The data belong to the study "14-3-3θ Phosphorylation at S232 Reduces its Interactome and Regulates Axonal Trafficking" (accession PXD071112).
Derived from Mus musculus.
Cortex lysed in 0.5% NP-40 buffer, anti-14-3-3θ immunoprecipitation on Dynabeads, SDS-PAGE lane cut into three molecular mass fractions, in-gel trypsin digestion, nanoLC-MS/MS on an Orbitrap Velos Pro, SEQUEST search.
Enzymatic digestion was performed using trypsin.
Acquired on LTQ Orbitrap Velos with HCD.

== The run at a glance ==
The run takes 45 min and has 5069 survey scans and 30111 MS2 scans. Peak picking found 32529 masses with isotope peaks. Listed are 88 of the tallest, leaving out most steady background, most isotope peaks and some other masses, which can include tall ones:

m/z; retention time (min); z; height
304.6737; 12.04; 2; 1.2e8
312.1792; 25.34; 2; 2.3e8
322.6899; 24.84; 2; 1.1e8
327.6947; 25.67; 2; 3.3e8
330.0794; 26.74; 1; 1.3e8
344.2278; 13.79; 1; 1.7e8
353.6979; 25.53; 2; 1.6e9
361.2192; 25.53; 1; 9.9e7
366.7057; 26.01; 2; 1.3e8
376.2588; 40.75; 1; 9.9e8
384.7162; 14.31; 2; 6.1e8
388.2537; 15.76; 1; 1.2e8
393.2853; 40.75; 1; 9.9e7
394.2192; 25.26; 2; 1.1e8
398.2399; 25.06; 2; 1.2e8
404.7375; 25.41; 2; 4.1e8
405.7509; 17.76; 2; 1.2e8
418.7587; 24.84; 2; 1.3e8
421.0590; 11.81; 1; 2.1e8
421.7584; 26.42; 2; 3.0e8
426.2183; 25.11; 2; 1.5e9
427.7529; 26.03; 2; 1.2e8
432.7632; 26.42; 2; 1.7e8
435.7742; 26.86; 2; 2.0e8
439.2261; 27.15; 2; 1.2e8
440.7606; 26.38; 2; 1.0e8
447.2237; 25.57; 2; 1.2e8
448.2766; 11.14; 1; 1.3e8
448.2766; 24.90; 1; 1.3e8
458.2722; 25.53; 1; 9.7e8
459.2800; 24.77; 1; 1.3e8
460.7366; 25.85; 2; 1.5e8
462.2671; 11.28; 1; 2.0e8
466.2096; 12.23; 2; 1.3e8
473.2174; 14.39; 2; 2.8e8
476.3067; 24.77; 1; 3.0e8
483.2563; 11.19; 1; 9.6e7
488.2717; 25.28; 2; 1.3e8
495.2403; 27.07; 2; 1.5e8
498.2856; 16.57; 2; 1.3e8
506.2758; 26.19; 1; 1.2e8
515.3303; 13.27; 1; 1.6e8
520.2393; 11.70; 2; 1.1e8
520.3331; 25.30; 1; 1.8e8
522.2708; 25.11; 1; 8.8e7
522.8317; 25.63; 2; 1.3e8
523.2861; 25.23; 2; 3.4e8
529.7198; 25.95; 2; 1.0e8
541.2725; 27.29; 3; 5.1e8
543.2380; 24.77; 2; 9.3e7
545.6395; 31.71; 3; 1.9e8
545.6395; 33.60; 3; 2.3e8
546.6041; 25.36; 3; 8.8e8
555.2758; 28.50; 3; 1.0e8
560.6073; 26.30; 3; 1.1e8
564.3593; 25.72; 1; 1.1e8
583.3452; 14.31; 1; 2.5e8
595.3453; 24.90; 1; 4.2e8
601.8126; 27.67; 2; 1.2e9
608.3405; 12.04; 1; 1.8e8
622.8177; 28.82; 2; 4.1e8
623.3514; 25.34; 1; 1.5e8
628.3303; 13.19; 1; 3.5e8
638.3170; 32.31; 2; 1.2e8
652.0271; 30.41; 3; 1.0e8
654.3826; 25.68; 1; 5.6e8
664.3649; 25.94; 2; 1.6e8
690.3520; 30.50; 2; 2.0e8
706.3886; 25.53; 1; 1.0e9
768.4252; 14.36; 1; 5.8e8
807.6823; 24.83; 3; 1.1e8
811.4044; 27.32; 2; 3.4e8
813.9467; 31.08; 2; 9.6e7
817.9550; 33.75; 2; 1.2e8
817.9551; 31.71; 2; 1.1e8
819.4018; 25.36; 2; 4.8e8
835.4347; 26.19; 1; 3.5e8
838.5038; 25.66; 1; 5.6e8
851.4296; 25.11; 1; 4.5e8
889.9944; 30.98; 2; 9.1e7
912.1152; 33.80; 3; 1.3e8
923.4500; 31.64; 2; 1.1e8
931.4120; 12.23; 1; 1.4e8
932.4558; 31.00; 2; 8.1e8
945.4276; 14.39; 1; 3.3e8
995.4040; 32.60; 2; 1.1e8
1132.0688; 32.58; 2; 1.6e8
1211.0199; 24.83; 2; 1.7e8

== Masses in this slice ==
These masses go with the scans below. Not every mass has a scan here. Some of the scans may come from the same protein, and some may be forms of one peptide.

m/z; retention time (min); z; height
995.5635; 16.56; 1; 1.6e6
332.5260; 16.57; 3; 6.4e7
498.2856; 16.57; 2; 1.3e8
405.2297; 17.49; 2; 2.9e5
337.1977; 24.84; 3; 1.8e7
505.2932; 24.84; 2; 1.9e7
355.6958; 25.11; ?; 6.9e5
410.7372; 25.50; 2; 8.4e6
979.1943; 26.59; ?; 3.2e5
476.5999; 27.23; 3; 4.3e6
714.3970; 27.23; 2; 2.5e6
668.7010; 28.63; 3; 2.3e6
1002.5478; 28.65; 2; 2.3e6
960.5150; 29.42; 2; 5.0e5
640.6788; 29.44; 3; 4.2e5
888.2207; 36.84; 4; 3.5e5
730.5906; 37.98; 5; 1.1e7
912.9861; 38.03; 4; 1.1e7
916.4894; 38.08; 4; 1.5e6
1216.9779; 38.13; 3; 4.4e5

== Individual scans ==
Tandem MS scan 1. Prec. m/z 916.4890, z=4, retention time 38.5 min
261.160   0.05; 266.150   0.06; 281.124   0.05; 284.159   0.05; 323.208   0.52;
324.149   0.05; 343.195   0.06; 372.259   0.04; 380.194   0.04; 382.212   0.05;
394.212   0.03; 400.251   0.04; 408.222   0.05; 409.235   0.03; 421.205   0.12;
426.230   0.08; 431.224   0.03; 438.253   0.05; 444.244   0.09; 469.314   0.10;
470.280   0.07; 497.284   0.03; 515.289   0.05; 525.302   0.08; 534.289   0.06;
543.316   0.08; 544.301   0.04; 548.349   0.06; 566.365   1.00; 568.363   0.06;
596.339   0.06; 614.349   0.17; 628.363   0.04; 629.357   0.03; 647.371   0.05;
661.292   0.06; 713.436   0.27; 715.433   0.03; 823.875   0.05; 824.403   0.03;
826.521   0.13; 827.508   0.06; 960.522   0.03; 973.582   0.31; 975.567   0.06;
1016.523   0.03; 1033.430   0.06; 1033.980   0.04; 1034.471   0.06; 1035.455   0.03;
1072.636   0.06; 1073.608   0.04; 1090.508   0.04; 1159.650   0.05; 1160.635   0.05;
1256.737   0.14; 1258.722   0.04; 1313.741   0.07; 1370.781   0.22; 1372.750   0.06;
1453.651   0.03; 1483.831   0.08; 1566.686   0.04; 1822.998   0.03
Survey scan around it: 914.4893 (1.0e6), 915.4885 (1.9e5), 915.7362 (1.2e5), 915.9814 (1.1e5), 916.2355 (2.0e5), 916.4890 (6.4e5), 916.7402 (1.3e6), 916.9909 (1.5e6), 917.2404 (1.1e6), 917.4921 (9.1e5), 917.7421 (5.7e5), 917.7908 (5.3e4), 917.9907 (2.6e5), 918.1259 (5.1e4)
ID: VDKTVAPSTC[Propionamide]SKPTC[Carbamidomethyl]PPPELLGGPSVFIFPPKPK
Match confidence: outside chance
Ion assignments:
* 372.259 = y3
* 469.314 = y4
* 566.365 = y5
* 713.436 = y6
* 826.521 = y7
* 973.582 = y8
* 1072.636 = y9
* 1256.737 = y11
* 1313.741 = y12
* 1370.781 = y13
* 343.195 = b3
* 444.244 = b4
* 543.316 = b5
* 614.349 = b6
* 1033.980 = b19^2+
* 426.230 = b4-H2O
* 525.302 = b5-H2O
* 596.339 = b6-H2O
* 261.160 = int. FI
* 266.150 = int. PSV-H2O
* 284.159 = int. PSV
* 323.208 = int. PPK
* 400.251 = int. KTVA
* 421.205 = int. PPPE
* 431.224 = int. PSVF
* 534.289 = int. PPPEL
* 647.371 = int. PPPELL

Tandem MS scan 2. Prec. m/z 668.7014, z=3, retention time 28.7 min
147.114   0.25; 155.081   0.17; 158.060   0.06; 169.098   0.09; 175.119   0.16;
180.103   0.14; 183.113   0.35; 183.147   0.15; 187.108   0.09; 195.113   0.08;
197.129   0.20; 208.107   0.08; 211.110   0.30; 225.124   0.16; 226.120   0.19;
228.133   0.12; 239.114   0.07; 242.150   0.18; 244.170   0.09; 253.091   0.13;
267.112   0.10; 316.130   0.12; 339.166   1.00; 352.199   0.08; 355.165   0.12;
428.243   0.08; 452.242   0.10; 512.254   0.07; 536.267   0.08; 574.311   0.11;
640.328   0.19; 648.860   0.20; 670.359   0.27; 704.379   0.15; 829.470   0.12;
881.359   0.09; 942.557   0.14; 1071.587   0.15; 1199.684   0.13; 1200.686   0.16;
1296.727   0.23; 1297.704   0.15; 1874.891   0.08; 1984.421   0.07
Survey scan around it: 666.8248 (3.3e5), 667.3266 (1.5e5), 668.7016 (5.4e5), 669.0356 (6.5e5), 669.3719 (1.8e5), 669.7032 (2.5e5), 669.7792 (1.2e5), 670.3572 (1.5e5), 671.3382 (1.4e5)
ID: QVQLQQ[Ammonia-loss]PGAELVRPGSSVK
Match confidence: outside chance
Ion assignments:
* 147.114 = y1
* 574.311 = y6
* 829.470 = y8
* 942.557 = y9
* 1199.684 = y12
* 1296.727 = y13
* 648.860 = y13^2+
* 704.379 = y14^2+
* 228.133 = b2
* 211.110 = b2-NH3
* 339.166 = b3-NH3
* 452.242 = b4-NH3
* 226.120 = int. PGA
* 1200.686 = y12 13C

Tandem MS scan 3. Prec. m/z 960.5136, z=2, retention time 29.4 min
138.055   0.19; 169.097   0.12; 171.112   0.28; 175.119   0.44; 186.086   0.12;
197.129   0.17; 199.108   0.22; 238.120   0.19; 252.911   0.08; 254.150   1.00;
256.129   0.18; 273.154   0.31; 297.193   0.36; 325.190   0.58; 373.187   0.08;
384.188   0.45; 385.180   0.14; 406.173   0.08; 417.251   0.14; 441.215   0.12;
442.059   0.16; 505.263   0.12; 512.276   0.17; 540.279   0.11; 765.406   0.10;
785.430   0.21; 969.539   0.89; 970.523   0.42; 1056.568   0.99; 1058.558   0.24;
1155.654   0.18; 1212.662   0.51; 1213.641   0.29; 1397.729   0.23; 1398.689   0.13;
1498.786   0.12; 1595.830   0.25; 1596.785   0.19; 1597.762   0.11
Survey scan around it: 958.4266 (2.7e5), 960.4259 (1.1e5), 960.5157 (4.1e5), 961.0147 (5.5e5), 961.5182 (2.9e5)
ID: [Delta:H(2)C(2)]-LGGAPTGQGVSPSPSAILER
Match confidence: probable
Ion assignments:
* 175.119 = y1
* 417.251 = y3
* 969.539 = y9
* 1056.568 = y10
* 1155.654 = y11
* 1212.662 = y12
* 1397.729 = y14
* 1498.786 = y15
* 1595.830 = y16
* 197.129 = b2
* 254.150 = b3
* 325.190 = b4
* 297.193 = a4
* 169.097 = int. AP
* 171.112 = int. PT-CO
* 186.086 = int. GQ
* 199.108 = int. PT
* 238.120 = int. PTG-H2O
* 256.129 = int. PTG
* 384.188 = int. PTGQ
* 540.279 = int. PTGQGV

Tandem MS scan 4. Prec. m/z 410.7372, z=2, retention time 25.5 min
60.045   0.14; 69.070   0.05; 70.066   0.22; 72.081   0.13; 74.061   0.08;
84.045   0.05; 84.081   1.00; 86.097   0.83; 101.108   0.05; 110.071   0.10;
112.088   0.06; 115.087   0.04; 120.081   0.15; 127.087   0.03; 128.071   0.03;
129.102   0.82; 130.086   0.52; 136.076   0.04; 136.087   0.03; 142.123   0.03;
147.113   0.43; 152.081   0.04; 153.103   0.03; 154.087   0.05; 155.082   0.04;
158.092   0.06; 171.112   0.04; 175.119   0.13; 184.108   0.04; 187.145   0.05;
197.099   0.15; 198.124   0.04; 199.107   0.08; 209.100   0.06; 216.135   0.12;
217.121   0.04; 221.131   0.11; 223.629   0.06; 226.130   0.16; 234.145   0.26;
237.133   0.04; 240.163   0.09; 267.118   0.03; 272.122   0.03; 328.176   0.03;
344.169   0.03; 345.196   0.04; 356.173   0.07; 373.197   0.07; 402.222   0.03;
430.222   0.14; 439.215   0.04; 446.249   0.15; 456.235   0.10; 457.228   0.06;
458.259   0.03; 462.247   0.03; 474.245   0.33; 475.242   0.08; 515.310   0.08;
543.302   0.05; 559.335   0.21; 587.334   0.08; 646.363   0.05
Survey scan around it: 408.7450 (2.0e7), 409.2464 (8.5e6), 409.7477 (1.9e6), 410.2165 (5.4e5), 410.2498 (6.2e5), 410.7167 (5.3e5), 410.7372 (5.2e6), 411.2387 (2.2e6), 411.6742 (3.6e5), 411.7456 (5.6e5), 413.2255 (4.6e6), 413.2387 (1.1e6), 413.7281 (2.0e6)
ID: [Delta:H(2)C(2)]-GFRSLSK
Match confidence: probable
Ion assignments:
* 147.113 = y1
* 234.145 = y2
* 84.045 = b1
* 474.245 = b4
* 587.334 = b5
* 129.102 = y1-H2O
* 130.086 = y1-NH3
* 216.135 = y2-H2O
* 217.121 = y2-NH3
* 456.235 = b4-H2O
* 446.249 = a4
* 559.335 = a5
* 402.222 = p-NH3^2+
* 60.045 = imm. S
* 84.081 = imm. K-NH3
* 86.097 = imm. L/I
* 101.108 = imm. K
* 112.088 = imm. R-NH3
* 120.081 = imm. F

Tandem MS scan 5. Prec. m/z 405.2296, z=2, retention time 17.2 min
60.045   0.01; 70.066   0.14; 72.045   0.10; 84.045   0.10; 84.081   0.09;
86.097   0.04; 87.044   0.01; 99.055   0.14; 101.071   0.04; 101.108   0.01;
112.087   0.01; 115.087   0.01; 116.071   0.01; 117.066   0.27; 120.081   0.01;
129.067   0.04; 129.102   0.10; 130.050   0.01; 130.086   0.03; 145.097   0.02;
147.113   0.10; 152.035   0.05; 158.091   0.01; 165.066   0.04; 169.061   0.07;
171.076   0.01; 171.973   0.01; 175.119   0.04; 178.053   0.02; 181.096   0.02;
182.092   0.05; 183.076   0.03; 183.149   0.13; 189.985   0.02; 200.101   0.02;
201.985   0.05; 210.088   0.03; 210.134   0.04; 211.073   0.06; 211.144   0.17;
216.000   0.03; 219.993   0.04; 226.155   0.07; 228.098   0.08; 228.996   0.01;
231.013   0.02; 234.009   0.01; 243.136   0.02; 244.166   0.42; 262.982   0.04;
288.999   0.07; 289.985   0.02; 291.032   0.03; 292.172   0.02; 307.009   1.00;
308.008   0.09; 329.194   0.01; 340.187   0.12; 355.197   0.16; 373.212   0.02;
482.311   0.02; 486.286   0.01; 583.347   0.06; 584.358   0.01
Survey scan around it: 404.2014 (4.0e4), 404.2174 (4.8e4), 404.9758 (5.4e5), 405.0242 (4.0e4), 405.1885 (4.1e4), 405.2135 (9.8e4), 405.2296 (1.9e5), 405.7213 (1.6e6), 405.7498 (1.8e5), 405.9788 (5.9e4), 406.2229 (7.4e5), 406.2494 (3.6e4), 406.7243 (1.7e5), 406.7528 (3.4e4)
ID: EPKPNPK
Match confidence: probable
Ion assignments:
* 147.113 = y1
* 244.166 = y2
* 583.347 = y5
* 355.197 = b3
* 129.102 = y1-H2O
* 130.086 = y1-NH3
* 226.155 = y2-H2O
* 70.066 = imm. P
* 84.045 = imm. E-H2O
* 84.081 = imm. K-NH3
* 101.108 = imm. K

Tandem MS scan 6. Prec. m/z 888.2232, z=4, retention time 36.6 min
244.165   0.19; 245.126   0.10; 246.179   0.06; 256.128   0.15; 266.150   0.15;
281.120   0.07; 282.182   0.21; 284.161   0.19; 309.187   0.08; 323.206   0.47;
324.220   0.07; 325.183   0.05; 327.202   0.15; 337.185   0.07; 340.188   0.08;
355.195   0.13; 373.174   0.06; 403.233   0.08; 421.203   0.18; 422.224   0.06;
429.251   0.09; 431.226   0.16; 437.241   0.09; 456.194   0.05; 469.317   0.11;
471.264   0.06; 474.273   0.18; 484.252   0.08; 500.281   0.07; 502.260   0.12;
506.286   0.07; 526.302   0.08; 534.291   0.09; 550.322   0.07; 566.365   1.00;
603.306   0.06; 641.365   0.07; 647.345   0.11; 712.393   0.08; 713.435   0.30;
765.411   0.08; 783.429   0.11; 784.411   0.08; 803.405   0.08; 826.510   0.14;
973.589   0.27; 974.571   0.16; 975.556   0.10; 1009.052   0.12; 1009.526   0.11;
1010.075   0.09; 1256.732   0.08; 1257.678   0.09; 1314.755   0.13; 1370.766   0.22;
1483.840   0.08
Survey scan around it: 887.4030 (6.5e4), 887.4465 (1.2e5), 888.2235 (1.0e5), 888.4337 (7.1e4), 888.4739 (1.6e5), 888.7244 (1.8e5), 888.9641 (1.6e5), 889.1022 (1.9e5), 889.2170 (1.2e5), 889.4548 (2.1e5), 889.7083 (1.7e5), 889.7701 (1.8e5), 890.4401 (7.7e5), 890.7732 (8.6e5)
ID: DKTVAPSTC[Carbamidomethyl]SKPTC[Carbamidomethyl]PPPELLGGPSVFIFPPKPK
Match confidence: probable
Ion assignments:
* 244.165 = y2
* 469.317 = y4
* 566.365 = y5
* 713.435 = y6
* 826.510 = y7
* 973.589 = y8
* 1256.732 = y11
* 1370.766 = y13
* 1483.840 = y14
* 256.128 = int. APS
* 266.150 = int. PSV-H2O
* 284.161 = int. PSV
* 323.206 = int. PPK
* 327.202 = int. KPT
* 340.188 = int. PEL
* 355.195 = int. VAPS
* 431.226 = int. PSVF
* 437.241 = int. PPEL
* 456.194 = int. PTC[Carbamidomethyl]P
* 534.291 = int. PPPEL
* 550.322 = int. PPELL

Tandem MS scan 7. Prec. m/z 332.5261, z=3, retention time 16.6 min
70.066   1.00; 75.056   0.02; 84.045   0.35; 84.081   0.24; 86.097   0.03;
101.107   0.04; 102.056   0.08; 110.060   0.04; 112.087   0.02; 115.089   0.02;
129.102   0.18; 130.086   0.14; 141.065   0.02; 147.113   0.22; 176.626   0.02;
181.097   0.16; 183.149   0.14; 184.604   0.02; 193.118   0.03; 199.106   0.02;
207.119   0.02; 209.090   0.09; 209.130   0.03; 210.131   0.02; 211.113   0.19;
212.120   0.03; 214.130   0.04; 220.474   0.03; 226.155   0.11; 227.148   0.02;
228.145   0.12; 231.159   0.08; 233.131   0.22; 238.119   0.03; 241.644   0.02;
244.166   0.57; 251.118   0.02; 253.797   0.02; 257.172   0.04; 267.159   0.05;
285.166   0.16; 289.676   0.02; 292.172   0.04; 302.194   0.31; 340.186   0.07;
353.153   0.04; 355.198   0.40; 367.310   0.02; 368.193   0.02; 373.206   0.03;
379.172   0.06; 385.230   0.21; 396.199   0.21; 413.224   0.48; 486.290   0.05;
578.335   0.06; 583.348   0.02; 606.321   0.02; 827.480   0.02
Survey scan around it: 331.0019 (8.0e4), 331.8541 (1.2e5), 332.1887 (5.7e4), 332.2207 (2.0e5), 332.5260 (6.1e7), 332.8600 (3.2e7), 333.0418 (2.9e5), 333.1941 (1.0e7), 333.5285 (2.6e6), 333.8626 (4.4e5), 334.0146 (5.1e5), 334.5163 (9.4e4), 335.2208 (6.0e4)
ID: ARGQPLEPK
Match confidence: secure
Ion assignments:
* 147.113 = y1
* 244.166 = y2
* 373.206 = y3
* 486.290 = y4
* 583.348 = y5
* 292.172 = y5^2+
* 228.145 = b2
* 285.166 = b3
* 413.224 = b4
* 207.119 = b4^2+
* 129.102 = y1-H2O
* 130.086 = y1-NH3
* 226.155 = y2-H2O
* 355.198 = y3-H2O
* 210.131 = b2-H2O
* 267.159 = b3-H2O
* 396.199 = b4-NH3
* 368.193 = b7-NH3^2+
* 257.172 = a3
* 385.230 = a4
* 214.130 = int. RG
* 340.186 = int. PLE
* 70.066 = imm. P
* 84.045 = imm. E-H2O
* 84.081 = imm. K-NH3
* 86.097 = imm. L/I
* 101.107 = imm. K
* 102.056 = imm. E
* 112.087 = imm. R-NH3

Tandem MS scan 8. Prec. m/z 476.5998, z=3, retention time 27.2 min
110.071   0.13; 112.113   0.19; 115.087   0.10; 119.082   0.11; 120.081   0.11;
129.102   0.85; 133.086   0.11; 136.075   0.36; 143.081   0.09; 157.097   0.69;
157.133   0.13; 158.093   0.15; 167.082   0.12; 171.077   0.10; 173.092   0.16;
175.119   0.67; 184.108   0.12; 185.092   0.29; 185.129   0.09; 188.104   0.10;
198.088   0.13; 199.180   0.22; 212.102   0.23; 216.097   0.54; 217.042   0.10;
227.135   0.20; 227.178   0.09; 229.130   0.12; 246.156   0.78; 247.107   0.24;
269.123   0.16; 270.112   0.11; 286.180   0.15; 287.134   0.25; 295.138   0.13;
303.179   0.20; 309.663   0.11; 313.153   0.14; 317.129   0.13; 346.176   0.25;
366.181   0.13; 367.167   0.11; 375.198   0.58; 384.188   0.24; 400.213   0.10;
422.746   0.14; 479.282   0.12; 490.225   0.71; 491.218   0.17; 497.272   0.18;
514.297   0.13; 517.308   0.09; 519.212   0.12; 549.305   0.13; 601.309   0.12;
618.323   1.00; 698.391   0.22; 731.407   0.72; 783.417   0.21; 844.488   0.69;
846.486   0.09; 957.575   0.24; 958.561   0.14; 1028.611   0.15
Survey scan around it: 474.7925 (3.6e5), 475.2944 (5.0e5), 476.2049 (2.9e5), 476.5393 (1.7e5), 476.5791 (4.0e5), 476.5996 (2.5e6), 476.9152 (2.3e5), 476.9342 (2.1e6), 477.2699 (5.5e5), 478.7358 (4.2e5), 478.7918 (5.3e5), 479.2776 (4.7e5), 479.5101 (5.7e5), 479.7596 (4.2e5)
ID: SPNTAILIKDEAR
Match confidence: secure
Ion assignments:
* 175.119 = y1
* 246.156 = y2
* 375.198 = y3
* 188.104 = y3^2+
* 490.225 = y4
* 618.323 = y5
* 309.663 = y5^2+
* 731.407 = y6
* 844.488 = y7
* 422.746 = y7^2+
* 957.575 = y8
* 1028.611 = y9
* 185.092 = b2
* 158.093 = y1-NH3
* 229.130 = y2-NH3
* 167.082 = b2-H2O
* 157.097 = a2
* 157.133 = int. AI-CO
* 173.092 = int. TA
* 184.108 = int. PN-CO
* 185.129 = int. AI
* 198.088 = int. NT-H2O
* 199.180 = int. IL-CO
* 212.102 = int. PN
* 216.097 = int. NT
* 227.178 = int. IL
* 269.123 = int. NTA-H2O
* 287.134 = int. NTA
* 295.138 = int. PNT-H2O
* 313.153 = int. PNT
* 384.188 = int. PNTA
* 497.272 = int. PNTAI

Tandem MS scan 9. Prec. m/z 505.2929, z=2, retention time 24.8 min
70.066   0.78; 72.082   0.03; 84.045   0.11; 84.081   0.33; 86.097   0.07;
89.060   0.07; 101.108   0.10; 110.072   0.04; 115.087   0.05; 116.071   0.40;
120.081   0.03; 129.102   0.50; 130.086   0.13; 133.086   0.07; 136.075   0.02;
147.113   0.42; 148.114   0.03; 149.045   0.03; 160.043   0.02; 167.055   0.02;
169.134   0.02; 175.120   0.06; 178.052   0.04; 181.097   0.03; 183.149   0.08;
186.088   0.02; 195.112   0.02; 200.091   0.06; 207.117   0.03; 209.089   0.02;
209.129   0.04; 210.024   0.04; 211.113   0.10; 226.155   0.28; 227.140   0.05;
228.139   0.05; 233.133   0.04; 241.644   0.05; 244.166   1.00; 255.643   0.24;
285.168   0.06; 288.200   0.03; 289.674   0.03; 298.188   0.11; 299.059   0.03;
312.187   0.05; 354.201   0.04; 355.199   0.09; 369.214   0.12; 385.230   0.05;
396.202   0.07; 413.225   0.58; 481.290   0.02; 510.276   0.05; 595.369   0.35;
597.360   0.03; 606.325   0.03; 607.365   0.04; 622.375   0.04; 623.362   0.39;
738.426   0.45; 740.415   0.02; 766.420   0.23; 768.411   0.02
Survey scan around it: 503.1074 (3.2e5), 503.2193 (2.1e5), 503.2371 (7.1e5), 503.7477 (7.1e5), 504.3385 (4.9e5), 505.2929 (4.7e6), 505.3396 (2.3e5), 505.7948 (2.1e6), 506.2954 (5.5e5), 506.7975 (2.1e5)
Relative to scan 7, the neutral mass is about 14.01 Da heavier. Shared peaks include scan 7's b3, b4, b4^2+, y1 and y2. Moved by the same mass: scan 7's y5 to 597.360.
ID: ARGQPLE[Methyl]PK
Match confidence: probable
Ion assignments:
* 147.113 = y1
* 244.166 = y2
* 597.360 = y5
* 285.168 = b3
* 413.225 = b4
* 207.117 = b4^2+
* 510.276 = b5
* 255.643 = b5^2+
* 623.362 = b6
* 312.187 = b6^2+
* 766.420 = b7
* 129.102 = y1-H2O
* 130.086 = y1-NH3
* 226.155 = y2-H2O
* 227.140 = y2-NH3
* 369.214 = y3-H2O
* 396.202 = b4-NH3
* 385.230 = a4
* 595.369 = a6
* 738.426 = a7
* 186.088 = int. GQ
* 354.201 = int. PLE[Methyl]
* 70.066 = imm. P
* 84.045 = imm. Q-NH3
* 84.081 = imm. K-NH3
* 86.097 = imm. L/I
* 101.108 = imm. K

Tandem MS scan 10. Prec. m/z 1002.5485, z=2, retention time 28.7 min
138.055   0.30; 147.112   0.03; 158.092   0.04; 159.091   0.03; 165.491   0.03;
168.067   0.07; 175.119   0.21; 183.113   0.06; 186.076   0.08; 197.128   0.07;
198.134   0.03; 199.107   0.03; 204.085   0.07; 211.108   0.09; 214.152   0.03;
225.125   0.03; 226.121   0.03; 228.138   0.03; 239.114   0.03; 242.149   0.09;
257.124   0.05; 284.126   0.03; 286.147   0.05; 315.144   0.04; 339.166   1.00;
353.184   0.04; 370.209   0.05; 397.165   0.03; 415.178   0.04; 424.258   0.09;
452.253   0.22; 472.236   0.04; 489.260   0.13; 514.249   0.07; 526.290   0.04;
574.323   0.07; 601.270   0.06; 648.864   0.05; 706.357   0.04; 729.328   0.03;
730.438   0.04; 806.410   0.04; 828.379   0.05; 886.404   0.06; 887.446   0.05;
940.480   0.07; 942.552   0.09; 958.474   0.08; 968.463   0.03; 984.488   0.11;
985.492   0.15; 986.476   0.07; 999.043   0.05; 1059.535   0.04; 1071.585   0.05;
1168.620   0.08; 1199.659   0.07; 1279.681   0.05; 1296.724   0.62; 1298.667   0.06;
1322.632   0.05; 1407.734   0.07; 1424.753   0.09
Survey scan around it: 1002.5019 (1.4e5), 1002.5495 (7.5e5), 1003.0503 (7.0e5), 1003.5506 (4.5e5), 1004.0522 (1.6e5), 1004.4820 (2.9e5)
ID: Q[Ammonia-loss]VQLQQPGAELVRPGSSVK
Match confidence: outside chance
Runners-up: QVQ[Ammonia-loss]LQQPGAELVRPGSSVK (outside chance)
Positional isomers that this scan does not fully resolve.
Ion assignments, assuming the first:
* 147.112 = y1
* 574.323 = y6
* 1199.659 = y12
* 1296.724 = y13
* 648.864 = y13^2+
* 211.108 = b2
* 339.166 = b3
* 452.253 = b4
* 1279.681 = y13-NH3
* 1407.734 = y14-NH3
* 183.113 = a2
* 424.258 = a4
* 242.149 = int. QL
* 257.124 = int. QQ
* 370.209 = int. QLQ

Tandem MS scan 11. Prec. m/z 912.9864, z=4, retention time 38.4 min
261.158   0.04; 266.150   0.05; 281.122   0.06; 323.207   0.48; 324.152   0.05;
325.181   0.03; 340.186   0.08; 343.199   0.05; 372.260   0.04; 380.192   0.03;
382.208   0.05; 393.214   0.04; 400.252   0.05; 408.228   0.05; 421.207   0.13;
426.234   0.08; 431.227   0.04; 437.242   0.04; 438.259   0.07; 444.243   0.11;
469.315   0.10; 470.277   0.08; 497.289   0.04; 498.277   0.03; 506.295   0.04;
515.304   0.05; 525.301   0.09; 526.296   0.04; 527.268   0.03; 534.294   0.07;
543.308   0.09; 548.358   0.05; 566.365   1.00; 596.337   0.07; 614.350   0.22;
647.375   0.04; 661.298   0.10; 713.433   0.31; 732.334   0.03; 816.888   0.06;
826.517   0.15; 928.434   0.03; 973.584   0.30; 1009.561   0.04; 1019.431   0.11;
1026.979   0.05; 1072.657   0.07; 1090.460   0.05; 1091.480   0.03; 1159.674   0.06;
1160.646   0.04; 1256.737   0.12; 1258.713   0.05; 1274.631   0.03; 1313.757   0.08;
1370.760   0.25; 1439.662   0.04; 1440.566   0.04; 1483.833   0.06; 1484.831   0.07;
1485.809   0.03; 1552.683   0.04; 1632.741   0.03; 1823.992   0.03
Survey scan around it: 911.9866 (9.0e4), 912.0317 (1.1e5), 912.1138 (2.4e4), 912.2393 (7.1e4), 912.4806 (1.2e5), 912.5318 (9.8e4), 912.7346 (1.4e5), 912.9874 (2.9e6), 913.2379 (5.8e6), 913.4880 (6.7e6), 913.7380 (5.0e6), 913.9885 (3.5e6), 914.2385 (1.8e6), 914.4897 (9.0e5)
Relative to scan 6, this peptide measures about 99.05 Da heavier. Shared peaks include that scan's y4, y5, y6, y7, y8, y11 and y13.
ID: VDKTVAPSTC[Carbamidomethyl]SKPTC[Carbamidomethyl]PPPELLGGPSVFIFPPKPK
Match confidence: secure
Ion assignments:
* 372.260 = y3
* 469.315 = y4
* 566.365 = y5
* 713.433 = y6
* 826.517 = y7
* 973.584 = y8
* 1072.657 = y9
* 1159.674 = y10
* 1256.737 = y11
* 1313.757 = y12
* 1370.760 = y13
* 343.199 = b3
* 444.243 = b4
* 543.308 = b5
* 614.350 = b6
* 1274.631 = b12
* 1632.741 = b15
* 816.888 = b15^2+
* 1026.979 = b19^2+
* 325.181 = b3-H2O
* 426.234 = b4-H2O
* 525.301 = b5-H2O
* 596.337 = b6-H2O
* 261.158 = int. FI
* 323.207 = int. PPK
* 324.152 = int. PPE
* 340.186 = int. PEL
* 400.252 = int. KTVA
* 408.228 = int. FIF
* 421.207 = int. PPPE
* 431.227 = int. PSVF
* 470.277 = int. FPPK
* 534.294 = int. PPPEL
* 647.375 = int. PPPELL
* 661.298 = int. PSTC[Carbamidomethyl]SK

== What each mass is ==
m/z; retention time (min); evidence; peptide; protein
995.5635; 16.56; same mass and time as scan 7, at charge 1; ARGQPLEPK; -
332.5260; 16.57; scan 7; ARGQPLEPK; -
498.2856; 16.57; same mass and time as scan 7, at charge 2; ARGQPLEPK; -
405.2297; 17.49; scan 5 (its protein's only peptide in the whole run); EPKPNPK; Rasal3 (rests on one peptide)
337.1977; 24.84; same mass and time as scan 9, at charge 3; ARGQPLE[Methyl]PK; -
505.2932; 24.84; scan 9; ARGQPLE[Methyl]PK; -
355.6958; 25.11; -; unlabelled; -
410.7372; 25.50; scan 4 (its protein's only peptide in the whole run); [Delta:H(2)C(2)]-GFRSLSK; Cylc1 (rests on one peptide)
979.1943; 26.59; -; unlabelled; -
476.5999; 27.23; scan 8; SPNTAILIKDEAR; Srcin1
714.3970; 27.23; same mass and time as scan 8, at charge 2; SPNTAILIKDEAR; Srcin1
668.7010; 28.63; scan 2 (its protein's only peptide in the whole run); QVQLQQ[Ammonia-loss]PGAELVRPGSSVK (only a guess); Ighv1-61, if the peptide is right (rests on one peptide)
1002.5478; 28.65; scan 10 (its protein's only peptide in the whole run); Q[Ammonia-loss]VQLQQPGAELVRPGSSVK (only a guess); Ighv1-61, if the peptide is right (rests on one peptide)
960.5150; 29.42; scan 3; [Delta:H(2)C(2)]-LGGAPTGQGVSPSPSAILER; Srcin1
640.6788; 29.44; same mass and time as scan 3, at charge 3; [Delta:H(2)C(2)]-LGGAPTGQGVSPSPSAILER; Srcin1
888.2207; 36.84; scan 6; DKTVAPSTC[Carbamidomethyl]SKPTC[Carbamidomethyl]PPPELLGGPSVFIFPPKPK; -
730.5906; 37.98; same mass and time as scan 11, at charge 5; VDKTVAPSTC[Carbamidomethyl]SKPTC[Carbamidomethyl]PPPELLGGPSVFIFPPKPK; -
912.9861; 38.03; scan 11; VDKTVAPSTC[Carbamidomethyl]SKPTC[Carbamidomethyl]PPPELLGGPSVFIFPPKPK; -
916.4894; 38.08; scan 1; VDKTVAPSTC[Propionamide]SKPTC[Carbamidomethyl]PPPELLGGPSVFIFPPKPK (only a guess); -
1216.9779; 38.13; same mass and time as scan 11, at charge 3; VDKTVAPSTC[Carbamidomethyl]SKPTC[Carbamidomethyl]PPPELLGGPSVFIFPPKPK; -

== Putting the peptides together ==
- Scans 3 and 8: 2 peptides of SRC kinase signaling inhibitor 1 (Srcin1, Q9QWI6). These scans cover residues 293-305 and 420-439 of its 1250 residues.